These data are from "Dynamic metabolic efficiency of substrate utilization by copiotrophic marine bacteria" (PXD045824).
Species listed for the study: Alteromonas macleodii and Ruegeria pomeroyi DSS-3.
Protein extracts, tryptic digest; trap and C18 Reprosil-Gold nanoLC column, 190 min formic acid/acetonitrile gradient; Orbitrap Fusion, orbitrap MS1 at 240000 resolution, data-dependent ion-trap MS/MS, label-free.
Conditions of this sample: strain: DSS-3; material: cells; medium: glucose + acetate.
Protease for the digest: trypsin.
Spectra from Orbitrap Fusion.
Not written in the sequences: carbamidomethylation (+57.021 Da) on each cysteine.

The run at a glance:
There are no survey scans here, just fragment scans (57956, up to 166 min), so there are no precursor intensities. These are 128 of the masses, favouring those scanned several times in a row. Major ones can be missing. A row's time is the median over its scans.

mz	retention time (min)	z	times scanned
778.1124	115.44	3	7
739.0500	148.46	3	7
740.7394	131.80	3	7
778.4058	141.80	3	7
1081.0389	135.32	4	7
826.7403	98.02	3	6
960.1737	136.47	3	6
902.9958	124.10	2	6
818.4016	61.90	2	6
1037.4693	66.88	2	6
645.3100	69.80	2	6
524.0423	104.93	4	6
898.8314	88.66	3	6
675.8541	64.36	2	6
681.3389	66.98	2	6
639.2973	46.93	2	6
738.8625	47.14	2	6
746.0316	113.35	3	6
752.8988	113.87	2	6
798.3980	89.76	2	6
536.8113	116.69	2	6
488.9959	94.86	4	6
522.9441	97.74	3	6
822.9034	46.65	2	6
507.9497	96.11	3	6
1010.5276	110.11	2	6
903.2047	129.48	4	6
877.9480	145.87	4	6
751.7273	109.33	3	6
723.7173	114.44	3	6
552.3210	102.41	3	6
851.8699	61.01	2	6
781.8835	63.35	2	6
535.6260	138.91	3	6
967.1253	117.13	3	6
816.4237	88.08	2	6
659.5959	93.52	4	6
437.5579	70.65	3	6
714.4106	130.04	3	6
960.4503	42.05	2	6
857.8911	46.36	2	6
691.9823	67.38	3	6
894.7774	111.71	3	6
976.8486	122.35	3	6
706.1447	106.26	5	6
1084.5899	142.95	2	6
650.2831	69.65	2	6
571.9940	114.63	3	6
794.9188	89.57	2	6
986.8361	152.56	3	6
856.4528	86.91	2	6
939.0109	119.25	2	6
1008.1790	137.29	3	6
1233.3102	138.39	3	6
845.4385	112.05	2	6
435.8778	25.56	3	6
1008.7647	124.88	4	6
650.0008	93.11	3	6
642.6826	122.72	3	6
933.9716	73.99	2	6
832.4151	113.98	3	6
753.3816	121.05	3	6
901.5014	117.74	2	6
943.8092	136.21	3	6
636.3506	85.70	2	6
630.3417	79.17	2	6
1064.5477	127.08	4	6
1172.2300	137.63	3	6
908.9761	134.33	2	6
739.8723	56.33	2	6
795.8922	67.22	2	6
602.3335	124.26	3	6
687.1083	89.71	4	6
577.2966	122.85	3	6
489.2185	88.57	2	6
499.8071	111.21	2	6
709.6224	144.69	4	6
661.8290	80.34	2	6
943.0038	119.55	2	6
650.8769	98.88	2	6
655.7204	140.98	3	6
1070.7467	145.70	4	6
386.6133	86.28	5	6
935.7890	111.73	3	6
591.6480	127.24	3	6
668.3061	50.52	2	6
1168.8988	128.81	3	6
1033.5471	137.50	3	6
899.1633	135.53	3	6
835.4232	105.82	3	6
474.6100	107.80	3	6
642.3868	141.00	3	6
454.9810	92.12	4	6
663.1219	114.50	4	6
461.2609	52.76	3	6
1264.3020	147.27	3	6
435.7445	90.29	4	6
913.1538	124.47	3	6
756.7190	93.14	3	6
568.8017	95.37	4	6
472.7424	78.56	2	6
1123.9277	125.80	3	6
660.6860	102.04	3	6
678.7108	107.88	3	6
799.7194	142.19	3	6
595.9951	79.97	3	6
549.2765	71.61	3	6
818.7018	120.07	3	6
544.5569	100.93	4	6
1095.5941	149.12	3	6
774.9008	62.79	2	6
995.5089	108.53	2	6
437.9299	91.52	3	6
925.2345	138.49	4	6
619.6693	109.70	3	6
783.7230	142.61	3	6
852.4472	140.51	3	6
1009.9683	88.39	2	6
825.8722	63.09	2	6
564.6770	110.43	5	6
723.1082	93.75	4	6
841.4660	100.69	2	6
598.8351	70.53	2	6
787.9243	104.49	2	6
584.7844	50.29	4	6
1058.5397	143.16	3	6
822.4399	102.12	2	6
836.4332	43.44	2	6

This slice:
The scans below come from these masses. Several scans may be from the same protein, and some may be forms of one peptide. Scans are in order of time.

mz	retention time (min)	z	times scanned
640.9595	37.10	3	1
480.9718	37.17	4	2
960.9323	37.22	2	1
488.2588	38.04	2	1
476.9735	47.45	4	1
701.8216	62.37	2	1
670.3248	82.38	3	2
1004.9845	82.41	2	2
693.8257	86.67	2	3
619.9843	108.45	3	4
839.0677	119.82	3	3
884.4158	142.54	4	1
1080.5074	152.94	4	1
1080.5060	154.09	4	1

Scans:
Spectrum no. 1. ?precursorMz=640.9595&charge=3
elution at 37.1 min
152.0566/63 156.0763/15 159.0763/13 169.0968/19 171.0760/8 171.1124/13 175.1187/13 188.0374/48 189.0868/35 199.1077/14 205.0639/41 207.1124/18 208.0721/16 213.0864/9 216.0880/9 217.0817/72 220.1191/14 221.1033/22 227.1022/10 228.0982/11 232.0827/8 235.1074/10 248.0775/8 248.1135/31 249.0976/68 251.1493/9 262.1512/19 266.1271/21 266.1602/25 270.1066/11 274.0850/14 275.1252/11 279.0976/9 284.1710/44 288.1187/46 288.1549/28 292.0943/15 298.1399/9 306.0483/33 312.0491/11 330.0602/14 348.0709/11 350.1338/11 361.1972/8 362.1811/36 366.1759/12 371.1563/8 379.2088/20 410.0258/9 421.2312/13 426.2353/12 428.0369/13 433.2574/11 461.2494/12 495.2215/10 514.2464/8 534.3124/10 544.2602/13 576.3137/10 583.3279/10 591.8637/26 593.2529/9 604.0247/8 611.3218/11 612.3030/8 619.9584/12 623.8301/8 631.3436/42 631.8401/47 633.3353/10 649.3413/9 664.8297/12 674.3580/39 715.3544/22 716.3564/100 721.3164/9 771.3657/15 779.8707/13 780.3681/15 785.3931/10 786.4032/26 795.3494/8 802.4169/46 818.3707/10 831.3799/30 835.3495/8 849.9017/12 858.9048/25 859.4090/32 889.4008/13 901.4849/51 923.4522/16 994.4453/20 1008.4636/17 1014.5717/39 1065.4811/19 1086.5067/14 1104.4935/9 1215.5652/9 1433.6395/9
Peak labels: 284.1710: y2+ +HK; 421.2312: y3+ +H; 534.3124: y4+ +L; 649.3413: y5+ +D; 786.4032: y6+ +H; 923.4522: y7+ +H; 1086.5067: y8+ +Y; 1215.5652: y9+ +E; 664.8297: y10++ +L; 715.3544: y11++ +T; 779.8707: y12++ +E; 858.9048: y14++ +SA; 205.0639: b2+ +GM[+15.9949]; 292.0943: b3+ +S; 835.3495: b8+; 266.1602: y2-H2O+; 771.3657: y12-NH3++; 849.9017: y14-H2O++; 228.0982: b3-CH4SO+; 274.0850: b3-H2O+; 780.3681: y12++ M+1; 859.4090: y14++ M+1
Peptide: GM[+15.9949]SAETLEYHHDLHHK (high)
From: Superoxide dismutase (sodB, Q5LQZ2)

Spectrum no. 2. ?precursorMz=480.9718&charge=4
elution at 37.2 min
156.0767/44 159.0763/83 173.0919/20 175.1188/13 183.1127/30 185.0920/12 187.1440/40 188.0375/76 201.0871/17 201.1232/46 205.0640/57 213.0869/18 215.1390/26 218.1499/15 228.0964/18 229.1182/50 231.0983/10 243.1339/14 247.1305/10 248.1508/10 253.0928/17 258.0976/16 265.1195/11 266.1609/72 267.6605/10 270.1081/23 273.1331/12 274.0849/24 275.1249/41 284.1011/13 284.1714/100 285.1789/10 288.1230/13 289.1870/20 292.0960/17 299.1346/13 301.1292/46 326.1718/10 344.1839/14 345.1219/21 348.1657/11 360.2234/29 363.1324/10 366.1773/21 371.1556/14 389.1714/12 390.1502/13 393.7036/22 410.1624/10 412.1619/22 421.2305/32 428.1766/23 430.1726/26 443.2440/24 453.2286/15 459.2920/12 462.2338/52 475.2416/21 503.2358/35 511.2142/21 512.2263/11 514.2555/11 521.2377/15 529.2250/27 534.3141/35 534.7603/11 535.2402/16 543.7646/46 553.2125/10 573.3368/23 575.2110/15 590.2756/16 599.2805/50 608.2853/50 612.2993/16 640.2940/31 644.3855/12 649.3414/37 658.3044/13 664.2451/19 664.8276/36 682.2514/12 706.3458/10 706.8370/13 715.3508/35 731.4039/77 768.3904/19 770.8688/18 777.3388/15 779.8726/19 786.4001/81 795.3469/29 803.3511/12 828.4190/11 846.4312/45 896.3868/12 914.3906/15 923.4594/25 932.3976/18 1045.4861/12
The same neutral mass as scan 1, at another charge and at about the same time. The peaks in common include that scan's y3+, y4+, y5+, y6+, y7+, y10++, y11++ and y12++.
Peak labels: 284.1714: y2+ +HK; 421.2305: y3+ +H; 534.3141: y4+ +L; 267.6605: y4++; 649.3414: y5+ +D; 786.4001: y6+ +H; 393.7036: y6++; 923.4594: y7+ +H; 462.2338: y7++; 543.7646: y8++ +Y; 608.2853: y9++ +E; 664.8276: y10++ +L; 715.3508: y11++ +T; 779.8726: y12++ +E; 205.0640: b2+ +GM[+15.9949]; 292.0960: b3+ +S; 363.1324: b4+ +A; 266.1609: y2-H2O+; 768.3904: y6-H2O+; 453.2286: y7-H2O++; 534.7603: y8-H2O++; 599.2805: y9-H2O++; 706.3458: y11-H2O++; 706.8370: y11-NH3++; 770.8688: y12-H2O++; 228.0964: b3-CH4SO+; 274.0849: b3-H2O+; 299.1346: b4-CH4SO+; 345.1219: b4-H2O+; 428.1766: b5-CH4SO+; 529.2250: b6-CH4SO+; 575.2110: b6-H2O+; 326.1718: ETL-H2O internal; 344.1839: ETL internal; 366.1773: HDL internal; 390.1502: HHD internal; 412.1619: EYH-H2O internal; 430.1726: EYH internal; 503.2358: HHDL internal; 553.2125: YHHD internal
Peptide: GM[+15.9949]SAETLEYHHDLHHK (high)
From: Superoxide dismutase (sodB, Q5LQZ2)
Looks chimeric with: LDSANVAAAK (2+, m/z 480.26): 218.1499: y2+; 229.1182: b2+; 289.1870: y3+; 360.2234: y4+; 459.2920: y5+; 573.3368: y6+; 731.4039: y8+; 846.4312: y9+

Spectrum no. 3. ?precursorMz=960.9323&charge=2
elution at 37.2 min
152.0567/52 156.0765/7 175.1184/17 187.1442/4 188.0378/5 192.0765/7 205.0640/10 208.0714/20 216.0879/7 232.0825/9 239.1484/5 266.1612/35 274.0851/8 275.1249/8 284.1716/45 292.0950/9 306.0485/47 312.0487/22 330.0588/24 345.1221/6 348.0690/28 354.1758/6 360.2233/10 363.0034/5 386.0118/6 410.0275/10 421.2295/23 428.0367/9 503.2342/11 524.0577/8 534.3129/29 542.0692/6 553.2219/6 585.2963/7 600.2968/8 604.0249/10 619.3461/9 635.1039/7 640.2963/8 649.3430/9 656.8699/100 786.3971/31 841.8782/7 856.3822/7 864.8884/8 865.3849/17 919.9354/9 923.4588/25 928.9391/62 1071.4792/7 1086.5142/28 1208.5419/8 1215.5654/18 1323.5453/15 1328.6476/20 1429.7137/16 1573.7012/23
Same neutral mass as scan 1, at another charge and at about the same time. Shared peaks include that scan's y2+, y3+, y4+, y5+, y6+, y7+, y8+ and y9+.
Peak labels: 284.1716: y2+ +HK; 421.2295: y3+ +H; 534.3129: y4+ +L; 649.3430: y5+ +D; 786.3971: y6+ +H; 923.4588: y7+ +H; 1086.5142: y8+ +Y; 1215.5654: y9+ +E; 1328.6476: y10+ +L; 1429.7137: y11+ +T; 205.0640: b2+ +GM[+15.9949]; 292.0950: b3+ +S; 266.1612: y2-H2O+; 274.0851: b3-H2O+; 345.1221: b4-H2O+; 1071.4792: b10-CH4SO+; 1573.7012: b14-CH4SO+; 928.9391: parent-CH4SO++; 503.2342: HHDL internal
Peptide: GM[+15.9949]SAETLEYHHDLHHK (high)
From: Superoxide dismutase (sodB, Q5LQZ2)

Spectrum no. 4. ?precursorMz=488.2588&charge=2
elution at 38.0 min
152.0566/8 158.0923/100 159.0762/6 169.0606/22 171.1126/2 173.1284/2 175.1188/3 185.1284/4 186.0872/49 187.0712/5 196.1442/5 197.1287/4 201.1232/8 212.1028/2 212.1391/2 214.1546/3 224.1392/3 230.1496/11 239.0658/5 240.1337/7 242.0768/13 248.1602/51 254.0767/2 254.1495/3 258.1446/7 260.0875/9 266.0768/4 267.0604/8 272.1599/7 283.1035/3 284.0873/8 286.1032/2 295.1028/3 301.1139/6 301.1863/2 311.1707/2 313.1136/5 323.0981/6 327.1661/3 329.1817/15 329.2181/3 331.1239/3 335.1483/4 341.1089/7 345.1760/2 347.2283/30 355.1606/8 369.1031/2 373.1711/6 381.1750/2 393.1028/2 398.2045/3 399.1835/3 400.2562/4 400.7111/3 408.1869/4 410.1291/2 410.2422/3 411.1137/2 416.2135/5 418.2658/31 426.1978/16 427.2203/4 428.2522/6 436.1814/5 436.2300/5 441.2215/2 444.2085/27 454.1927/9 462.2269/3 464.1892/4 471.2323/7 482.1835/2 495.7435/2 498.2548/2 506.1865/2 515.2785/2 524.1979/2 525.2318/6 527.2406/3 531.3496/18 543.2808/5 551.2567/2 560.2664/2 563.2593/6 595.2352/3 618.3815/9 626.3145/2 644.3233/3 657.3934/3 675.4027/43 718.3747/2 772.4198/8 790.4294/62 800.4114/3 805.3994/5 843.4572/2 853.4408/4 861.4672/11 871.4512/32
Peak labels: 248.1602: y2+ +TK; 347.2283: y3+ +V; 418.2658: y4+ +A; 531.3496: y5+ +L; 618.3815: y6+ +S; 675.4027: y7+ +G; 790.4294: y8+ +D; 861.4672: y9+ +A; 186.0872: b2+ +NA; 301.1139: b3+ +D; 230.1496: y2-H2O+; 329.2181: y3-H2O+; 400.2562: y4-H2O+; 657.3934: y7-H2O+; 772.4198: y8-H2O+; 843.4572: y9-H2O+; 169.0606: b2-NH3+; 283.1035: b3-H2O+; 284.0873: b3-NH3+; 341.1089: b4-NH3+; 158.0923: a2+; 159.0762: AD-CO internal; 171.1126: AV internal; 173.1284: SL-CO internal; 185.1284: LA internal; 187.0712: AD internal; 201.1232: SL internal; 240.1337: GSL-H2O internal; 242.0768: DGS-H2O internal; 254.1495: SLA-H2O internal; 258.1446: GSL internal; 260.0875: DGS internal; 272.1599: SLA internal; 329.1817: GSLA internal; 331.1239: ADGS internal; 373.1711: DGSL internal
Peptide: NADGSLAVTK (high)
From: Superoxide dismutase (sodB, Q5LQZ2)

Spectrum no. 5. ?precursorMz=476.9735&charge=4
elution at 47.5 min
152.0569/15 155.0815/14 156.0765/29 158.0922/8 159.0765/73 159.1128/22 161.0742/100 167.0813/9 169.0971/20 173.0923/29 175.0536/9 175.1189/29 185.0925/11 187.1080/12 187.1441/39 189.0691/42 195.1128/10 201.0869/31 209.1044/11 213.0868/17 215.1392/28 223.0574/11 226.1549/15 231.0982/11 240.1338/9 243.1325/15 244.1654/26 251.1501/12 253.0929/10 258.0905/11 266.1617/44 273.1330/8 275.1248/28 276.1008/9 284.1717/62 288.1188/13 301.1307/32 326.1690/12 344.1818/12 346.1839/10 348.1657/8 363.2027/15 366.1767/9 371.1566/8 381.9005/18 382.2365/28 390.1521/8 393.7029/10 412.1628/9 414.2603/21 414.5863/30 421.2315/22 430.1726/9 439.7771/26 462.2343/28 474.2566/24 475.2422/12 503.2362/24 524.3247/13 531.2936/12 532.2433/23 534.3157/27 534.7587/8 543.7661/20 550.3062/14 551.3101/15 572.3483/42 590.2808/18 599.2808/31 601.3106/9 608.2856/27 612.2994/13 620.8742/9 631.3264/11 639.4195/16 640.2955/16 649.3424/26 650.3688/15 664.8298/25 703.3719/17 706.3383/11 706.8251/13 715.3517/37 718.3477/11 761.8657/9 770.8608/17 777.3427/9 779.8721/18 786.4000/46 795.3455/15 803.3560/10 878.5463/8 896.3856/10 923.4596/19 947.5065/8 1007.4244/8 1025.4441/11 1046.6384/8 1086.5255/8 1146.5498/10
Relative to scan 3, this peptide measures about 15.99 Da lighter. The peaks in common include that scan's y2+, y3+, y4+, y5+, y6+, y7+ and y8+.
Peak labels: 284.1717: y2+ +HK; 421.2315: y3+ +H; 534.3157: y4+ +L; 649.3424: y5+ +D; 786.4000: y6+ +H; 393.7029: y6++; 923.4596: y7+ +H; 462.2343: y7++; 1086.5255: y8+ +Y; 543.7661: y8++; 608.2856: y9++ +E; 664.8298: y10++ +L; 715.3517: y11++ +T; 779.8721: y12++ +E; 189.0691: b2+ +GM; 276.1008: b3+ +S; 266.1617: y2-H2O+; 631.3264: y5-H2O+; 534.7587: y8-H2O++; 599.2808: y9-H2O++; 770.8608: y12-H2O++; 258.0905: b3-H2O+; 161.0742: a2+; 288.1188: SAE internal; 326.1690: ETL-H2O internal; 344.1818: ETL internal; 366.1767: HDL internal; 390.1521: HHD internal; 412.1628: EYH-H2O internal; 430.1726: EYH internal; 503.2362: HHDL internal
Peptide: GMSAETLEYHHDLHHK (high)
From: Superoxide dismutase (sodB, Q5LQZ2)

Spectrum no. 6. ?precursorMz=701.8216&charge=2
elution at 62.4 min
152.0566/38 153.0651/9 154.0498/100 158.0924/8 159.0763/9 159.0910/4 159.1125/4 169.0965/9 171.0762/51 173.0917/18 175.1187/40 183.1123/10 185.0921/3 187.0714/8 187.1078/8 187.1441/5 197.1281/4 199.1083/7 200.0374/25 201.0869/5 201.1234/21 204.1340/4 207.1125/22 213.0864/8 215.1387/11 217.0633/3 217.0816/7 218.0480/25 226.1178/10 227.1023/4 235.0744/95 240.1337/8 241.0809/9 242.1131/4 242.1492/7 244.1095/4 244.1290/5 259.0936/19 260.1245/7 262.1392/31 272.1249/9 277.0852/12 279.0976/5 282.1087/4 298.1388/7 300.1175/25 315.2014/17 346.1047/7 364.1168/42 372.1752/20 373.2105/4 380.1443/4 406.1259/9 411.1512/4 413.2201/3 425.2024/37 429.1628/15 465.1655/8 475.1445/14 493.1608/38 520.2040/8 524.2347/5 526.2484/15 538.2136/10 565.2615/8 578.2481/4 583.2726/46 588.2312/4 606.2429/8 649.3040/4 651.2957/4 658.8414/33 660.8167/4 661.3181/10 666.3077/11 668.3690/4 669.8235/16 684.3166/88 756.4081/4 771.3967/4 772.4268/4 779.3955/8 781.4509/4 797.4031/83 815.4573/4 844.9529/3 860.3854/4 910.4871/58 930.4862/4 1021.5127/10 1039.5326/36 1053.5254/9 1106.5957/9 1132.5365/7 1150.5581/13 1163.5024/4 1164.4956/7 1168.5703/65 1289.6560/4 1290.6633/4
Peak labels: 262.1392: y2+ +DK; 425.2024: y3+ +Y; 526.2484: y4+ +T; 583.2726: y5+ +G; 684.3166: y6+ +T; 797.4031: y7+ +I; 910.4871: y8+ +I; 1039.5326: y9+ +E; 1168.5703: y10+ +E; 235.0744: b2+ +SM[+15.9949]; 364.1168: b3+ +E; 493.1608: b4+ +E; 606.2429: b5+ +I; 244.1290: y2-H2O+; 565.2615: y5-H2O+; 666.3077: y6-H2O+; 779.3955: y7-H2O+; 1021.5127: y9-H2O+; 1150.5581: y10-H2O+; 649.3040: y11-H2O++; 171.0762: b2-CH4SO+; 217.0633: b2-H2O+; 300.1175: b3-CH4SO+; 346.1047: b3-H2O+; 429.1628: b4-CH4SO+; 475.1445: b4-H2O+; 588.2312: b5-H2O+; 465.1655: a4+; 578.2481: a5+; 669.8235: parent-CH4SO++; 159.0763: TG internal; 187.1441: IT-CO internal; 197.1281: IT-H2O internal; 215.1387: IT internal; 241.0809: EE-H2O internal; 242.1131: TGT-H2O internal; 259.0936: EE internal; 260.1245: TGT internal; 277.0852: M[+15.9949]E internal; 279.0976: YD internal; 372.1752: EEI internal; 373.2105: ITGT internal; 380.1443: TYD internal; 406.1259: M[+15.9949]EE internal
Peptide: SM[+15.9949]EEIITGTYDK (high)
From: Superoxide dismutase (sodB, Q5LQZ2)

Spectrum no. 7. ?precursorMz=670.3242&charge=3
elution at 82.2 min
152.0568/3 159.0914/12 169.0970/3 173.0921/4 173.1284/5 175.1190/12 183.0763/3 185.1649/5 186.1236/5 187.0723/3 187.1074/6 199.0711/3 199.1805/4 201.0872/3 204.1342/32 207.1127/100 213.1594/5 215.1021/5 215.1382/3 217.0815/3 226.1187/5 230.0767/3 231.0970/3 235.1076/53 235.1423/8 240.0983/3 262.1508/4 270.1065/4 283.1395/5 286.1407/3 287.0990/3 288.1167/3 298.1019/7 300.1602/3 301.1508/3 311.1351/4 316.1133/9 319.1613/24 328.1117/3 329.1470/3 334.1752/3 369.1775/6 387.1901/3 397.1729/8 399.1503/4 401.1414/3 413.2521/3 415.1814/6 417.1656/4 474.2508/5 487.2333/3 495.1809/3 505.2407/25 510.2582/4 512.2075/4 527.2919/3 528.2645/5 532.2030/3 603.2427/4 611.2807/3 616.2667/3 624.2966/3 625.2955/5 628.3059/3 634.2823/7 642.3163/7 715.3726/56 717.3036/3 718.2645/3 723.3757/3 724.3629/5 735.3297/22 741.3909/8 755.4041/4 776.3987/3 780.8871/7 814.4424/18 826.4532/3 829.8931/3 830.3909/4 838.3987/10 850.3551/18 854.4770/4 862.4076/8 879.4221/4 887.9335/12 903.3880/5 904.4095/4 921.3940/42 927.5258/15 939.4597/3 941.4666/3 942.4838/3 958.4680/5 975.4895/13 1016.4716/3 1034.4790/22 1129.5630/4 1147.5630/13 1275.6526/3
Peak labels: 204.1342: y2+ +GK; 319.1613: y3+ +D; 505.2407: y4+ +W; 634.2823: y5+ +E; 735.3297: y6+ +T; 850.3551: y7+ +D; 921.3940: y8+ +A; 1034.4790: y9+ +I; 1147.5630: y10+ +L; 1275.6526: y11+ +K; 780.8871: y14++ +NGN; 838.3987: y15++ +D; 887.9335: y16++ +V; 235.1076: b2+ +AY; 334.1752: b3+ +V; 862.4076: b8+; 975.4895: b9+ +L; 186.1236: y2-H2O+; 187.1074: y2-NH3+; 301.1508: y3-H2O+; 487.2333: y4-H2O+; 616.2667: y5-H2O+; 417.1656: y7-NH3++; 903.3880: y8-H2O+; 1016.4716: y9-H2O+; 829.8931: y15-NH3++; 879.4221: y16-NH3++; 603.2427: b6-NH3+; 958.4680: b9-NH3+; 207.1127: a2+; 187.0723: AD internal; 199.0711: DT-H2O internal; 215.1021: VD internal; 217.0815: DT internal; 230.0767: DN internal; 231.0970: TE internal; 270.1065: ADT-H2O internal; 287.0990: DNG internal; 288.1167: ADT internal; 329.1470: VDN internal; 401.1414: DNGN internal; 413.2521: GNKL internal; 532.2030: DTEW internal; 159.0914: W immonium; 830.3909: y15-NH3++ M+1
Peptide: AYVDNGNKLIADTEWDGK (high)
From: Superoxide dismutase (sodB, Q5LQZ2)

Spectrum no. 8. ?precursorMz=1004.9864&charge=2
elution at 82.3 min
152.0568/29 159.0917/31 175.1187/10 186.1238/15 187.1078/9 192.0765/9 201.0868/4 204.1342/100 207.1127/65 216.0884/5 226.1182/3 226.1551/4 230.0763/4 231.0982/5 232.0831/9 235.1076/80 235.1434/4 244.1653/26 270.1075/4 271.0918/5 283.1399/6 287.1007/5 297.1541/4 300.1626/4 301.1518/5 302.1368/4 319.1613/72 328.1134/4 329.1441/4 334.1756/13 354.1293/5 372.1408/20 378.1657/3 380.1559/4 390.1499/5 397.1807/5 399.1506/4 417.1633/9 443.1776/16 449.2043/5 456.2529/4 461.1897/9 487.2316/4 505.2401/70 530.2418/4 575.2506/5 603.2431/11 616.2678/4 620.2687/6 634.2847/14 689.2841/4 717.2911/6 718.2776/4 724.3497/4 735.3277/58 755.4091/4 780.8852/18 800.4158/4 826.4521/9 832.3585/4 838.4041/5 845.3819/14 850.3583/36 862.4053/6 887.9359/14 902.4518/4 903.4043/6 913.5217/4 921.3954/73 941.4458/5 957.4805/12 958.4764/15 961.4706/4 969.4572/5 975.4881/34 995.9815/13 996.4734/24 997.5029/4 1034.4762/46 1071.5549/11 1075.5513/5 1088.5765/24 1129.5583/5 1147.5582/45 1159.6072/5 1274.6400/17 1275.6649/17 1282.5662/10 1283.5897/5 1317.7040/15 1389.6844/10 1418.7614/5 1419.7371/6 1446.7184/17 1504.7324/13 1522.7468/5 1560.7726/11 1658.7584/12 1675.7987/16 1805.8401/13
Same neutral mass as scan 7, at another charge and at about the same time. The peaks in common include scan 7's y7+, y8+, y9+, y10+, y11+, y14++, y15++ and y16++.
Peak labels: 204.1342: y2+ +GK; 319.1613: y3+ +D; 505.2401: y4+ +W; 634.2847: y5+ +E; 735.3277: y6+ +T; 850.3583: y7+ +D; 921.3954: y8+ +A; 1034.4762: y9+ +I; 1147.5582: y10+ +L; 1275.6649: y11+ +K; 1389.6844: y12+ +N; 1446.7184: y13+ +G; 1560.7726: y14+ +N; 780.8852: y14++; 1675.7987: y15+ +D; 838.4041: y15++; 887.9359: y16++ +V; 969.4572: y17++ +Y; 235.1076: b2+ +AY; 334.1756: b3+ +V; 449.2043: b4+ +D; 620.2687: b6+ +NG; 862.4053: b8+ +NK; 975.4881: b9+ +L; 1088.5765: b10+ +I; 1159.6072: b11+ +A; 1274.6400: b12+ +D; 1504.7324: b14+ +TE; 1805.8401: b16+ +WD; 186.1238: y2-H2O+; 187.1078: y2-NH3+; 301.1518: y3-H2O+; 302.1368: y3-NH3+; 487.2316: y4-H2O+; 616.2678: y5-H2O+; 832.3585: y7-H2O+; 1129.5583: y10-H2O+; 1658.7584: y15-NH3+; 603.2431: b6-NH3+; 717.2911: b7-NH3+; 845.3819: b8-NH3+; 957.4805: b9-H2O+; 958.4764: b9-NH3+; 1071.5549: b10-NH3+; 207.1127: a2+; 995.9815: parent-H2O++; 996.4734: parent-NH3++; 230.0763: DN internal; 231.0982: TE internal; 287.1007: DNG internal; 329.1441: VDN internal; 378.1657: YVD internal; 417.1633: ADTE internal; 159.0917: W immonium
Peptide: AYVDNGNKLIADTEWDGK (high)
From: Superoxide dismutase (sodB, Q5LQZ2)

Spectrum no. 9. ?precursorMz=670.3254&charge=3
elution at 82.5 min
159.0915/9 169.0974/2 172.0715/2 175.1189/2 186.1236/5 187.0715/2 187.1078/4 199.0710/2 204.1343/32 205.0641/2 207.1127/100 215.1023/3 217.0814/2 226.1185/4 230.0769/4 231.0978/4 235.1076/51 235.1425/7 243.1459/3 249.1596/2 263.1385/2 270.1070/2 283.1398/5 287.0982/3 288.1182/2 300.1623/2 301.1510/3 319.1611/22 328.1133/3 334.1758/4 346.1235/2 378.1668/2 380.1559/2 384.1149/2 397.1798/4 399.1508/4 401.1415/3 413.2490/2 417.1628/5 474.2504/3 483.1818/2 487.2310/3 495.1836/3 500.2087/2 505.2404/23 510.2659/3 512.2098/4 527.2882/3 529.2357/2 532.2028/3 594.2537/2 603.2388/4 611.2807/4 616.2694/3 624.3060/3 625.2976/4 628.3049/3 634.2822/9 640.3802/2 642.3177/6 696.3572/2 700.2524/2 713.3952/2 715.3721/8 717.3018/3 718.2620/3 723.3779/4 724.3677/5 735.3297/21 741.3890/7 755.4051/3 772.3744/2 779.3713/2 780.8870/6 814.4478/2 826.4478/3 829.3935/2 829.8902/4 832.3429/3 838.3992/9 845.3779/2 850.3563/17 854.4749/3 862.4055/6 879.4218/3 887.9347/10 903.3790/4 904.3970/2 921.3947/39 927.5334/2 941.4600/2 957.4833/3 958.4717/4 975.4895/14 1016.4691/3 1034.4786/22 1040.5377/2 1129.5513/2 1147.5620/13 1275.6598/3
The same precursor as scan 7 and at about the same time. The peaks in common include that scan's y7+, y8+, y9+, y10+, y11+, y14++, y15++ and y16++.
Peak labels: 204.1343: y2+ +GK; 319.1611: y3+ +D; 505.2404: y4+ +W; 634.2822: y5+ +E; 735.3297: y6+ +T; 850.3563: y7+ +D; 921.3947: y8+ +A; 1034.4786: y9+ +I; 1147.5620: y10+ +L; 1275.6598: y11+ +K; 780.8870: y14++ +NGN; 838.3992: y15++ +D; 887.9347: y16++ +V; 235.1076: b2+ +AY; 334.1758: b3+ +V; 862.4055: b8+; 975.4895: b9+ +L; 186.1236: y2-H2O+; 187.1078: y2-NH3+; 301.1510: y3-H2O+; 487.2310: y4-H2O+; 616.2694: y5-H2O+; 832.3429: y7-H2O+; 903.3790: y8-H2O+; 1016.4691: y9-H2O+; 1129.5513: y10-H2O+; 772.3744: y14-NH3++; 829.3935: y15-H2O++; 829.8902: y15-NH3++; 879.4218: y16-NH3++; 603.2388: b6-NH3+; 845.3779: b8-NH3+; 957.4833: b9-H2O+; 958.4717: b9-NH3+; 207.1127: a2+; 172.0715: NG internal; 187.0715: AD internal; 199.0710: DT-H2O internal; 215.1023: VD internal; 217.0814: DT internal; 230.0769: DN internal; 231.0978: TE internal; 235.1425: YV-CO internal; 243.1459: NK internal; 263.1385: YV internal; 270.1070: ADT-H2O internal; 287.0982: DNG internal; 288.1182: ADT internal; 328.1133: DTE-H2O internal; 346.1235: DTE internal; 378.1668: YVD internal; 401.1415: DNGN internal; 413.2490: GNKL internal; 417.1628: ADTE internal; 532.2028: DTEW internal; 159.0915: W immonium
Peptide: AYVDNGNKLIADTEWDGK (high)
From: Superoxide dismutase (sodB, Q5LQZ2)

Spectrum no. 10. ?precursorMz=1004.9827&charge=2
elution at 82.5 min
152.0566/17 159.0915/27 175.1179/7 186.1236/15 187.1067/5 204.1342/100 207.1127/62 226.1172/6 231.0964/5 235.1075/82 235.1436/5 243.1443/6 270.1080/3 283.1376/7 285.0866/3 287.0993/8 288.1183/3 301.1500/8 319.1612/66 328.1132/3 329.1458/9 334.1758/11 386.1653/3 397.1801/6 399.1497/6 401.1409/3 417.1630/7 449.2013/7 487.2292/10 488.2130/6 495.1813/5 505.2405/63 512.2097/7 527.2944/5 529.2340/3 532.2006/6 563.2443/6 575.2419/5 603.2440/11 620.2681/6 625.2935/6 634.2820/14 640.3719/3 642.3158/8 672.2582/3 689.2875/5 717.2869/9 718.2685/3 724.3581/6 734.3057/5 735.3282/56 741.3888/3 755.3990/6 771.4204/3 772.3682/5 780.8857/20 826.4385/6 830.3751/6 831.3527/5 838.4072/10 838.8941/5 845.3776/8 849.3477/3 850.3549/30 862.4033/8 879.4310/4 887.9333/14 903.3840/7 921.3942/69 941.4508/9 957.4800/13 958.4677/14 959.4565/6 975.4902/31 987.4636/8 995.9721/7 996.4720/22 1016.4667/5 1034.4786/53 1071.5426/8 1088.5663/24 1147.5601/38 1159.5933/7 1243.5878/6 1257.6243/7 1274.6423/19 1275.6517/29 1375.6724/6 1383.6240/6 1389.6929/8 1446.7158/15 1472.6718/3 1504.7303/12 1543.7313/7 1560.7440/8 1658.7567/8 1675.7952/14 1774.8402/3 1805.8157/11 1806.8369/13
The same neutral mass as scan 7, at another charge and at about the same time. Recurring here: that scan's y7+, y8+, y9+, y10+, y11+, y14++, y15++ and y16++.
Peak labels: 204.1342: y2+ +GK; 319.1612: y3+ +D; 505.2405: y4+ +W; 634.2820: y5+ +E; 735.3282: y6+ +T; 850.3549: y7+ +D; 921.3942: y8+ +A; 1034.4786: y9+ +I; 1147.5601: y10+ +L; 1275.6517: y11+ +K; 1389.6929: y12+ +N; 1446.7158: y13+ +G; 1560.7440: y14+ +N; 780.8857: y14++; 1675.7952: y15+ +D; 838.4072: y15++; 1774.8402: y16+ +V; 887.9333: y16++; 235.1075: b2+ +AY; 334.1758: b3+ +V; 449.2013: b4+ +D; 563.2443: b5+ +N; 620.2681: b6+ +G; 734.3057: b7+ +N; 862.4033: b8+ +K; 975.4902: b9+ +L; 1088.5663: b10+ +I; 1159.5933: b11+ +A; 1274.6423: b12+ +D; 1375.6724: b13+ +T; 1504.7303: b14+ +E; 1805.8157: b16+ +WD; 186.1236: y2-H2O+; 187.1067: y2-NH3+; 301.1500: y3-H2O+; 487.2292: y4-H2O+; 488.2130: y4-NH3+; 903.3840: y8-H2O+; 1016.4667: y9-H2O+; 1543.7313: y14-NH3+; 772.3682: y14-NH3++; 1658.7567: y15-NH3+; 879.4310: y16-NH3++; 603.2440: b6-NH3+; 717.2869: b7-NH3+; 845.3776: b8-NH3+; 957.4800: b9-H2O+; 958.4677: b9-NH3+; 1071.5426: b10-NH3+; 1257.6243: b12-NH3+; 207.1127: a2+; 995.9721: parent-H2O++; 996.4720: parent-NH3++; 231.0964: TE internal; 243.1443: NK internal; 270.1080: ADT-H2O internal; 287.0993: DNG internal; 288.1183: ADT internal; 329.1458: VDN internal; 386.1653: VDNG internal; 401.1409: DNGN internal; 417.1630: ADTE internal; 532.2006: DTEW internal; 159.0915: W immonium
Peptide: AYVDNGNKLIADTEWDGK (high)
From: Superoxide dismutase (sodB, Q5LQZ2)

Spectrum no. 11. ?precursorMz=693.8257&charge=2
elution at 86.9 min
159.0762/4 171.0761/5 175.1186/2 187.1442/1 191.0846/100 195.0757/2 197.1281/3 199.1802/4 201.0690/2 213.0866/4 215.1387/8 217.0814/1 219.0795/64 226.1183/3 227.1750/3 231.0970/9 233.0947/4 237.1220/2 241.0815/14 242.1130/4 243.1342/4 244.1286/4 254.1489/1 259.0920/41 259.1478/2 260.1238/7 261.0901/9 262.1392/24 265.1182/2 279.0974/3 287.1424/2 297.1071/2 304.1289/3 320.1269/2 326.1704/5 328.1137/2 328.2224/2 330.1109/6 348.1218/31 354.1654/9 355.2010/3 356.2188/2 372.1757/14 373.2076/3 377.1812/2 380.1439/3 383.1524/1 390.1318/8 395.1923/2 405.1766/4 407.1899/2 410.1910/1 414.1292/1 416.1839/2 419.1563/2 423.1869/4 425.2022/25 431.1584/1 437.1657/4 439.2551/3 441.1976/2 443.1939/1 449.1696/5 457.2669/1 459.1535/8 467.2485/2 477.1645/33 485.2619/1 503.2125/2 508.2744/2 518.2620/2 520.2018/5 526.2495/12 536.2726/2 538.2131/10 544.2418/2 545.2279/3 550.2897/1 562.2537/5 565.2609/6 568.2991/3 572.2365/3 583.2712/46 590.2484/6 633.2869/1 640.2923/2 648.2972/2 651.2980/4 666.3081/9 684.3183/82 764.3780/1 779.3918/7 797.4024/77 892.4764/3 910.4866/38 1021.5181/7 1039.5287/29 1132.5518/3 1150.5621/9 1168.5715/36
Against scan 6, this peptide measures about 15.99 Da lighter. Recurring here: that scan's y3+, y4+, y5+, y6+, y7+, y8+, y9+ and y10+. Moved by the same mass: scan 6's b2+ to 219.0795, b3+ to 348.1218, b4+ to 477.1645, b5+ to 590.2484.
Peak labels: 262.1392: y2+ +DK; 425.2022: y3+ +Y; 526.2495: y4+ +T; 583.2712: y5+ +G; 684.3183: y6+ +T; 797.4024: y7+ +I; 910.4866: y8+ +I; 1039.5287: y9+ +E; 1168.5715: y10+ +E; 219.0795: b2+ +SM; 348.1218: b3+ +E; 477.1645: b4+ +E; 590.2484: b5+ +I; 244.1286: y2-H2O+; 407.1899: y3-H2O+; 565.2609: y5-H2O+; 666.3081: y6-H2O+; 779.3918: y7-H2O+; 892.4764: y8-H2O+; 1021.5181: y9-H2O+; 1150.5621: y10-H2O+; 201.0690: b2-H2O+; 330.1109: b3-H2O+; 459.1535: b4-H2O+; 572.2365: b5-H2O+; 191.0846: a2+; 320.1269: a3+; 449.1696: a4+; 562.2537: a5+; 159.0762: TG internal; 187.1442: IT-CO internal; 197.1281: IT-H2O internal; 199.1802: II-CO internal; 215.1387: IT internal; 227.1750: II internal; 231.0970: EE-CO internal; 233.0947: ME-CO internal; 237.1220: TY-CO internal; 241.0815: EE-H2O internal; 242.1130: TGT-H2O internal; 243.1342: EI internal; 259.0920: EE internal; 260.1238: TGT internal; 261.0901: ME internal; 265.1182: TY internal; 279.0974: YD internal; 328.2224: IIT internal; 354.1654: EEI-H2O internal; 356.2188: EII internal; 372.1757: EEI internal; 373.2076: ITGT internal; 380.1439: TYD internal; 390.1318: MEE internal; 423.1869: TGTY internal; 437.1657: GTYD internal; 457.2669: EIIT internal; 485.2619: EEII internal; 503.2125: MEEI internal
Peptide: SMEEIITGTYDK (high)
From: Superoxide dismutase (sodB, Q5LQZ2)

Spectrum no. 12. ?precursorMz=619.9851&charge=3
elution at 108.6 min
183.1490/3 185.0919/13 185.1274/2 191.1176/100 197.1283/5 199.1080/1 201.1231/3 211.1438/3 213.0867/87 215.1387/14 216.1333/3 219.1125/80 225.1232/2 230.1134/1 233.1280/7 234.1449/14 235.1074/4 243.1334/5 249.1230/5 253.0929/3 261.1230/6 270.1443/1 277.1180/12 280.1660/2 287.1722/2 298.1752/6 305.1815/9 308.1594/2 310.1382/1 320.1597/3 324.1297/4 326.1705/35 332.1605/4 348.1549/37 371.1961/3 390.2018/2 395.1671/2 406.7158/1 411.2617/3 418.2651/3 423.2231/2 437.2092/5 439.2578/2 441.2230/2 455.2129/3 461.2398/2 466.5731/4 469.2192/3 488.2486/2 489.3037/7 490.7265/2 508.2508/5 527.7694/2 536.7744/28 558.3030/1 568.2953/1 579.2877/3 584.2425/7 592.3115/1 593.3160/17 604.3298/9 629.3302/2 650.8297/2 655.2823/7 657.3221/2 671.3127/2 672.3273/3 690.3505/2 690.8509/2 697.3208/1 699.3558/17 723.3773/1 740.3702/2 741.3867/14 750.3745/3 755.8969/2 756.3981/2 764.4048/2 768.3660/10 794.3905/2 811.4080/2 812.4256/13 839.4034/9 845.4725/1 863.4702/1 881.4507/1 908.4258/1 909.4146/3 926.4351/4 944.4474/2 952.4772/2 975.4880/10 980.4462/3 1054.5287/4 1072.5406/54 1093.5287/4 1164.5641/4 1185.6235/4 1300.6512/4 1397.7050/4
Peak labels: 234.1449: y2+ +SK; 305.1815: y3+ +A; 418.2651: y4+ +L; 489.3037: y5+ +A; 604.3298: y6+ +D; 741.3867: y7+ +H; 371.1961: y7++; 812.4256: y8+ +A; 406.7158: y8++; 975.4880: y9+ +Y; 488.2486: y9++; 1072.5406: y10+ +P; 536.7744: y10++; 1185.6235: y11+ +L; 593.3160: y11++; 1300.6512: y12+ +D; 650.8297: y12++; 1397.7050: y13+ +P; 699.3558: y13++; 755.8969: y14++ +L; 219.1125: b2+ +AF; 348.1549: b3+ +E; 461.2398: b4+ +L; 216.1333: y2-H2O+; 287.1722: y3-H2O+; 201.1231: y4-NH3++; 723.3773: y7-H2O+; 1054.5287: y10-H2O+; 527.7694: y10-H2O++; 690.3505: y13-H2O++; 811.4080: y15-H2O++; 191.1176: a2+; 320.1597: a3+; 183.1490: LP-CO internal; 185.0919: PD-CO internal; 185.1274: AL internal; 211.1438: LP internal; 213.0867: PD internal; 215.1387: EL-CO internal; 225.1232: EL-H2O internal; 233.1280: PY-CO internal; 235.1074: YA internal; 243.1334: EL internal; 249.1230: FE-CO internal; 253.0929: HD internal; 261.1230: PY internal; 277.1180: FE internal; 324.1297: AHD internal; 326.1705: LPD internal; 332.1605: PYA internal; 390.2018: FEL internal; 395.1671: AHDA internal; 423.2231: PDLP internal; 439.2578: LPDL internal; 455.2129: ELPD internal; 469.2192: PYAH internal; 584.2425: PYAHD internal; 655.2823: PYAHDA internal; 657.3221: PDLPYA internal; 690.8509: y13-H2O++ M+1; 756.3981: y14++ M+1
Peptide: AFELPDLPYAHDALASK (high)
From: Superoxide dismutase (sodB, Q5LQZ2)

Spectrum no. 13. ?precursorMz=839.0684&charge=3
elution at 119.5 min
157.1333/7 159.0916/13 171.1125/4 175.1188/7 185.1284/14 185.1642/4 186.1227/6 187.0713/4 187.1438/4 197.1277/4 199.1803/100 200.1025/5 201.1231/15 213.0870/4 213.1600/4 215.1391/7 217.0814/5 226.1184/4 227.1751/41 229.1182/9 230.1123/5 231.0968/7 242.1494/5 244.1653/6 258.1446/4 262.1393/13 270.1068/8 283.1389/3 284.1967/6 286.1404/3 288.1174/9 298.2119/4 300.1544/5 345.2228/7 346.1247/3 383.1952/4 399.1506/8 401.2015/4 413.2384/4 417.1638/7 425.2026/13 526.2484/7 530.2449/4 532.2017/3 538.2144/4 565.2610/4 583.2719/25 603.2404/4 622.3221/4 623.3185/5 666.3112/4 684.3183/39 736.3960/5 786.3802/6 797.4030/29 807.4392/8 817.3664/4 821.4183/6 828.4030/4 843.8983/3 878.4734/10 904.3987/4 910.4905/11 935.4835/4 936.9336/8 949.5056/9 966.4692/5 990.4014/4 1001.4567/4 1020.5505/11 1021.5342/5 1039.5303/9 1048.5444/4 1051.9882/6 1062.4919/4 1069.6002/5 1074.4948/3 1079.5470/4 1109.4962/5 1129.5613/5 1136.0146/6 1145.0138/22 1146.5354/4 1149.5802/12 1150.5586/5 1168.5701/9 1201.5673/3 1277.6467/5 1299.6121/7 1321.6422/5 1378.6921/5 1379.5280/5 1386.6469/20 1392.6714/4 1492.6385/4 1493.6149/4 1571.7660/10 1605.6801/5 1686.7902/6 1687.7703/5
Compared with scan 11, the neutral mass is about 1128.55 Da heavier. The peaks in common include that scan's y3+, y4+, y5+, y6+, y7+, y8+, y9+ and y10+.
Peak labels: 262.1393: y2+ +DK; 425.2026: y3+ +Y; 526.2484: y4+ +T; 583.2719: y5+ +G; 684.3183: y6+ +T; 797.4030: y7+ +I; 910.4905: y8+ +I; 1039.5303: y9+ +E; 1168.5701: y10+ +E; 1299.6121: y11+ +M; 1386.6469: y12+ +S; 1571.7660: y14+ +GK; 786.3802: y14++; 1686.7902: y15+ +D; 843.8983: y15++; 936.9336: y16++ +W; 1051.9882: y18++ +TE; 1109.4962: y19++ +D; 1145.0138: y20++ +A; 227.1751: b2+ +LI; 298.2119: b3+ +A; 413.2384: b4+ +D; 1001.4567: b9+; 1129.5613: b10+ +K; 565.2610: y5-H2O+; 666.3112: y6-H2O+; 1150.5586: y10-H2O+; 1136.0146: y20-H2O++; 199.1803: a2+; 157.1333: IA-CO internal; 185.1284: IA internal; 186.1227: GK internal; 187.0713: AD internal; 187.1438: IT-CO internal; 197.1277: IT-H2O internal; 213.0870: TE-H2O internal; 215.1391: IT internal; 217.0814: DT internal; 231.0968: TE internal; 270.1068: ADT-H2O internal; 288.1174: ADT internal; 300.1544: IAD internal; 346.1247: DTE internal; 401.2015: IADT internal; 417.1638: ADTE internal; 532.2017: DTEW internal; 159.0916: W immonium
Peptide: LIADTEWDGKSMEEIITGTYDK (high)
From: Superoxide dismutase (sodB, Q5LQZ2)

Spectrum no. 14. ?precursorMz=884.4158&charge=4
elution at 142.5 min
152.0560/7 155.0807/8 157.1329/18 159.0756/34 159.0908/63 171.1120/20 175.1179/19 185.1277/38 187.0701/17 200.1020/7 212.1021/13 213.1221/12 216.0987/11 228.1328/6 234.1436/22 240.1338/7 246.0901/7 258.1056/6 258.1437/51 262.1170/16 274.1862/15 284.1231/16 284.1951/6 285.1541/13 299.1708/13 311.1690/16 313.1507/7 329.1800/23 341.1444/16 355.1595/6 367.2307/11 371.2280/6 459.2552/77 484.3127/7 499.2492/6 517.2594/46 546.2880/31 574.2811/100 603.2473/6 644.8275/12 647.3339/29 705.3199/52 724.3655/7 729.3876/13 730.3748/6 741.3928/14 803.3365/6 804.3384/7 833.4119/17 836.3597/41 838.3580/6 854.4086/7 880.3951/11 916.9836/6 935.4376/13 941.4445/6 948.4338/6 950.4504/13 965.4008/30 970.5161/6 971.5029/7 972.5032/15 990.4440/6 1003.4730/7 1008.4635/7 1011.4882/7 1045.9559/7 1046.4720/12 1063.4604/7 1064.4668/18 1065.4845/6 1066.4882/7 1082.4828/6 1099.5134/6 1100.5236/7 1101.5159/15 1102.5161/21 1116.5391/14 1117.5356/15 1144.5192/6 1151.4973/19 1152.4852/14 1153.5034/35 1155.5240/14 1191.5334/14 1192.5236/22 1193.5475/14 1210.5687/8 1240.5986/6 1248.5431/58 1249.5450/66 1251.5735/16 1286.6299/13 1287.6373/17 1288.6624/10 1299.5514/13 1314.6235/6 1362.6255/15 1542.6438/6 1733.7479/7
Peak labels: 234.1436: y2+ +SK; 517.2594: y5+ +PGE; 574.2811: y6+ +G; 705.3199: y7+ +M; 836.3597: y8+ +M; 965.4008: y9+ +E; 1045.9559: y17++; 1153.5034: y19++ +SQ; 159.0756: b2+ +SA; 258.1437: b3+ +V; 329.1800: b4+ +A; 1116.5391: b11+; 499.2492: y5-H2O+; 240.1338: b3-H2O+; 311.1690: b4-H2O+; 724.3655: b8-NH3+; 1099.5134: b11-NH3+; 212.1021: GPG internal; 284.1231: PGE internal; 285.1541: NGI internal; 299.1708: VAQ internal; 341.1444: GPGE internal; 159.0908: W immonium; 1100.5236: b11-NH3+ M+1; 1117.5356: b11+ M+1
Peptide: SAVAQNGIFNNISQLWNHNQFWEMMGPGESK (fairly high)
From: Superoxide dismutase (sodB, Q5LQZ2)

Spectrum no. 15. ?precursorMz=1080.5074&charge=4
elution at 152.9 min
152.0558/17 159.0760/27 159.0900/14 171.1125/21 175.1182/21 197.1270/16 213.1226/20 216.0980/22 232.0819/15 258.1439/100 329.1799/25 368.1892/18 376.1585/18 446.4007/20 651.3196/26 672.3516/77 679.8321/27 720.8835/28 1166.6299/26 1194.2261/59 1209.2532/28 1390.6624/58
Against scan 14, the neutral mass is about 784.37 Da heavier. Recurring here: scan 14's b2+, b3+ and b4+.
Peak labels: 672.3516: y6+; 651.3196: y12++; 679.8321: y13++ +G; 159.0760: b2+ +SA; 258.1439: b3+ +V; 329.1799: b4+ +A; 171.1125: AV internal; 216.0980: SQ internal; 376.1585: FNN internal; 159.0900: W immonium
Peptide: SAVAQNGIFNNISQLWNHNQFWEMMGPGESKMPGELEK (low)
From: Superoxide dismutase (sodB, Q5LQZ2), if the peptide is right

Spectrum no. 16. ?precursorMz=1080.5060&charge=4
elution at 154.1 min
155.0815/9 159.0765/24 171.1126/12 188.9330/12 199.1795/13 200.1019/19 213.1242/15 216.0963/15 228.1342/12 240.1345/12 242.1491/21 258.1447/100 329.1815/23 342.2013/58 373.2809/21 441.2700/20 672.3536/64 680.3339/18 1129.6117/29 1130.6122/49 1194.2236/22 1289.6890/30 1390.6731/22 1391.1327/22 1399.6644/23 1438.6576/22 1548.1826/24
Against scan 14, this peptide measures about 784.36 Da heavier. Recurring here: that scan's b2+, b3+ and b4+.
Peak labels: 672.3536: y6+; 159.0765: b2+ +SA; 258.1447: b3+ +V; 329.1815: b4+ +A; 240.1345: b3-H2O+; 242.1491: AVA internal
Peptide: SAVAQNGIFNNISQLWNHNQFWEMMGPGESKMPGELEK (low)
From: Superoxide dismutase (sodB, Q5LQZ2), if the peptide is right

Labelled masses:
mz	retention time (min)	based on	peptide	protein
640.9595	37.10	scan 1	GM[+15.9949]SAETLEYHHDLHHK	sodB
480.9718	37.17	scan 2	GM[+15.9949]SAETLEYHHDLHHK	sodB
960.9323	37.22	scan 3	GM[+15.9949]SAETLEYHHDLHHK	sodB
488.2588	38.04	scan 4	NADGSLAVTK	sodB
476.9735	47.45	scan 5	GMSAETLEYHHDLHHK	sodB
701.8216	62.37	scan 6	SM[+15.9949]EEIITGTYDK	sodB
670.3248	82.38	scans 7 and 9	AYVDNGNKLIADTEWDGK	sodB
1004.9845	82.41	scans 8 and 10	AYVDNGNKLIADTEWDGK	sodB
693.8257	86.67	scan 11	SMEEIITGTYDK	sodB
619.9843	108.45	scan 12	AFELPDLPYAHDALASK	sodB
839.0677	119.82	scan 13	LIADTEWDGKSMEEIITGTYDK	sodB
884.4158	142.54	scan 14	SAVAQNGIFNNISQLWNHNQFWEMMGPGESK	sodB
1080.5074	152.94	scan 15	SAVAQNGIFNNISQLWNHNQFWEMMGPGESKMPGELEK (uncertain)	sodB, if the peptide is right
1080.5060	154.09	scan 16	SAVAQNGIFNNISQLWNHNQFWEMMGPGESKMPGELEK (uncertain)	sodB, if the peptide is right

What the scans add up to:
- Scans 1, 2, 3, 4, 5, 6, 7, 8, 9, 10, 11, 12, 13 and 14: 7 peptides of Superoxide dismutase (sodB, Q5LQZ2). These scans cover residues 2-95 and 136-145 of its 199 residues. Scans 15 and 16 may belong here too.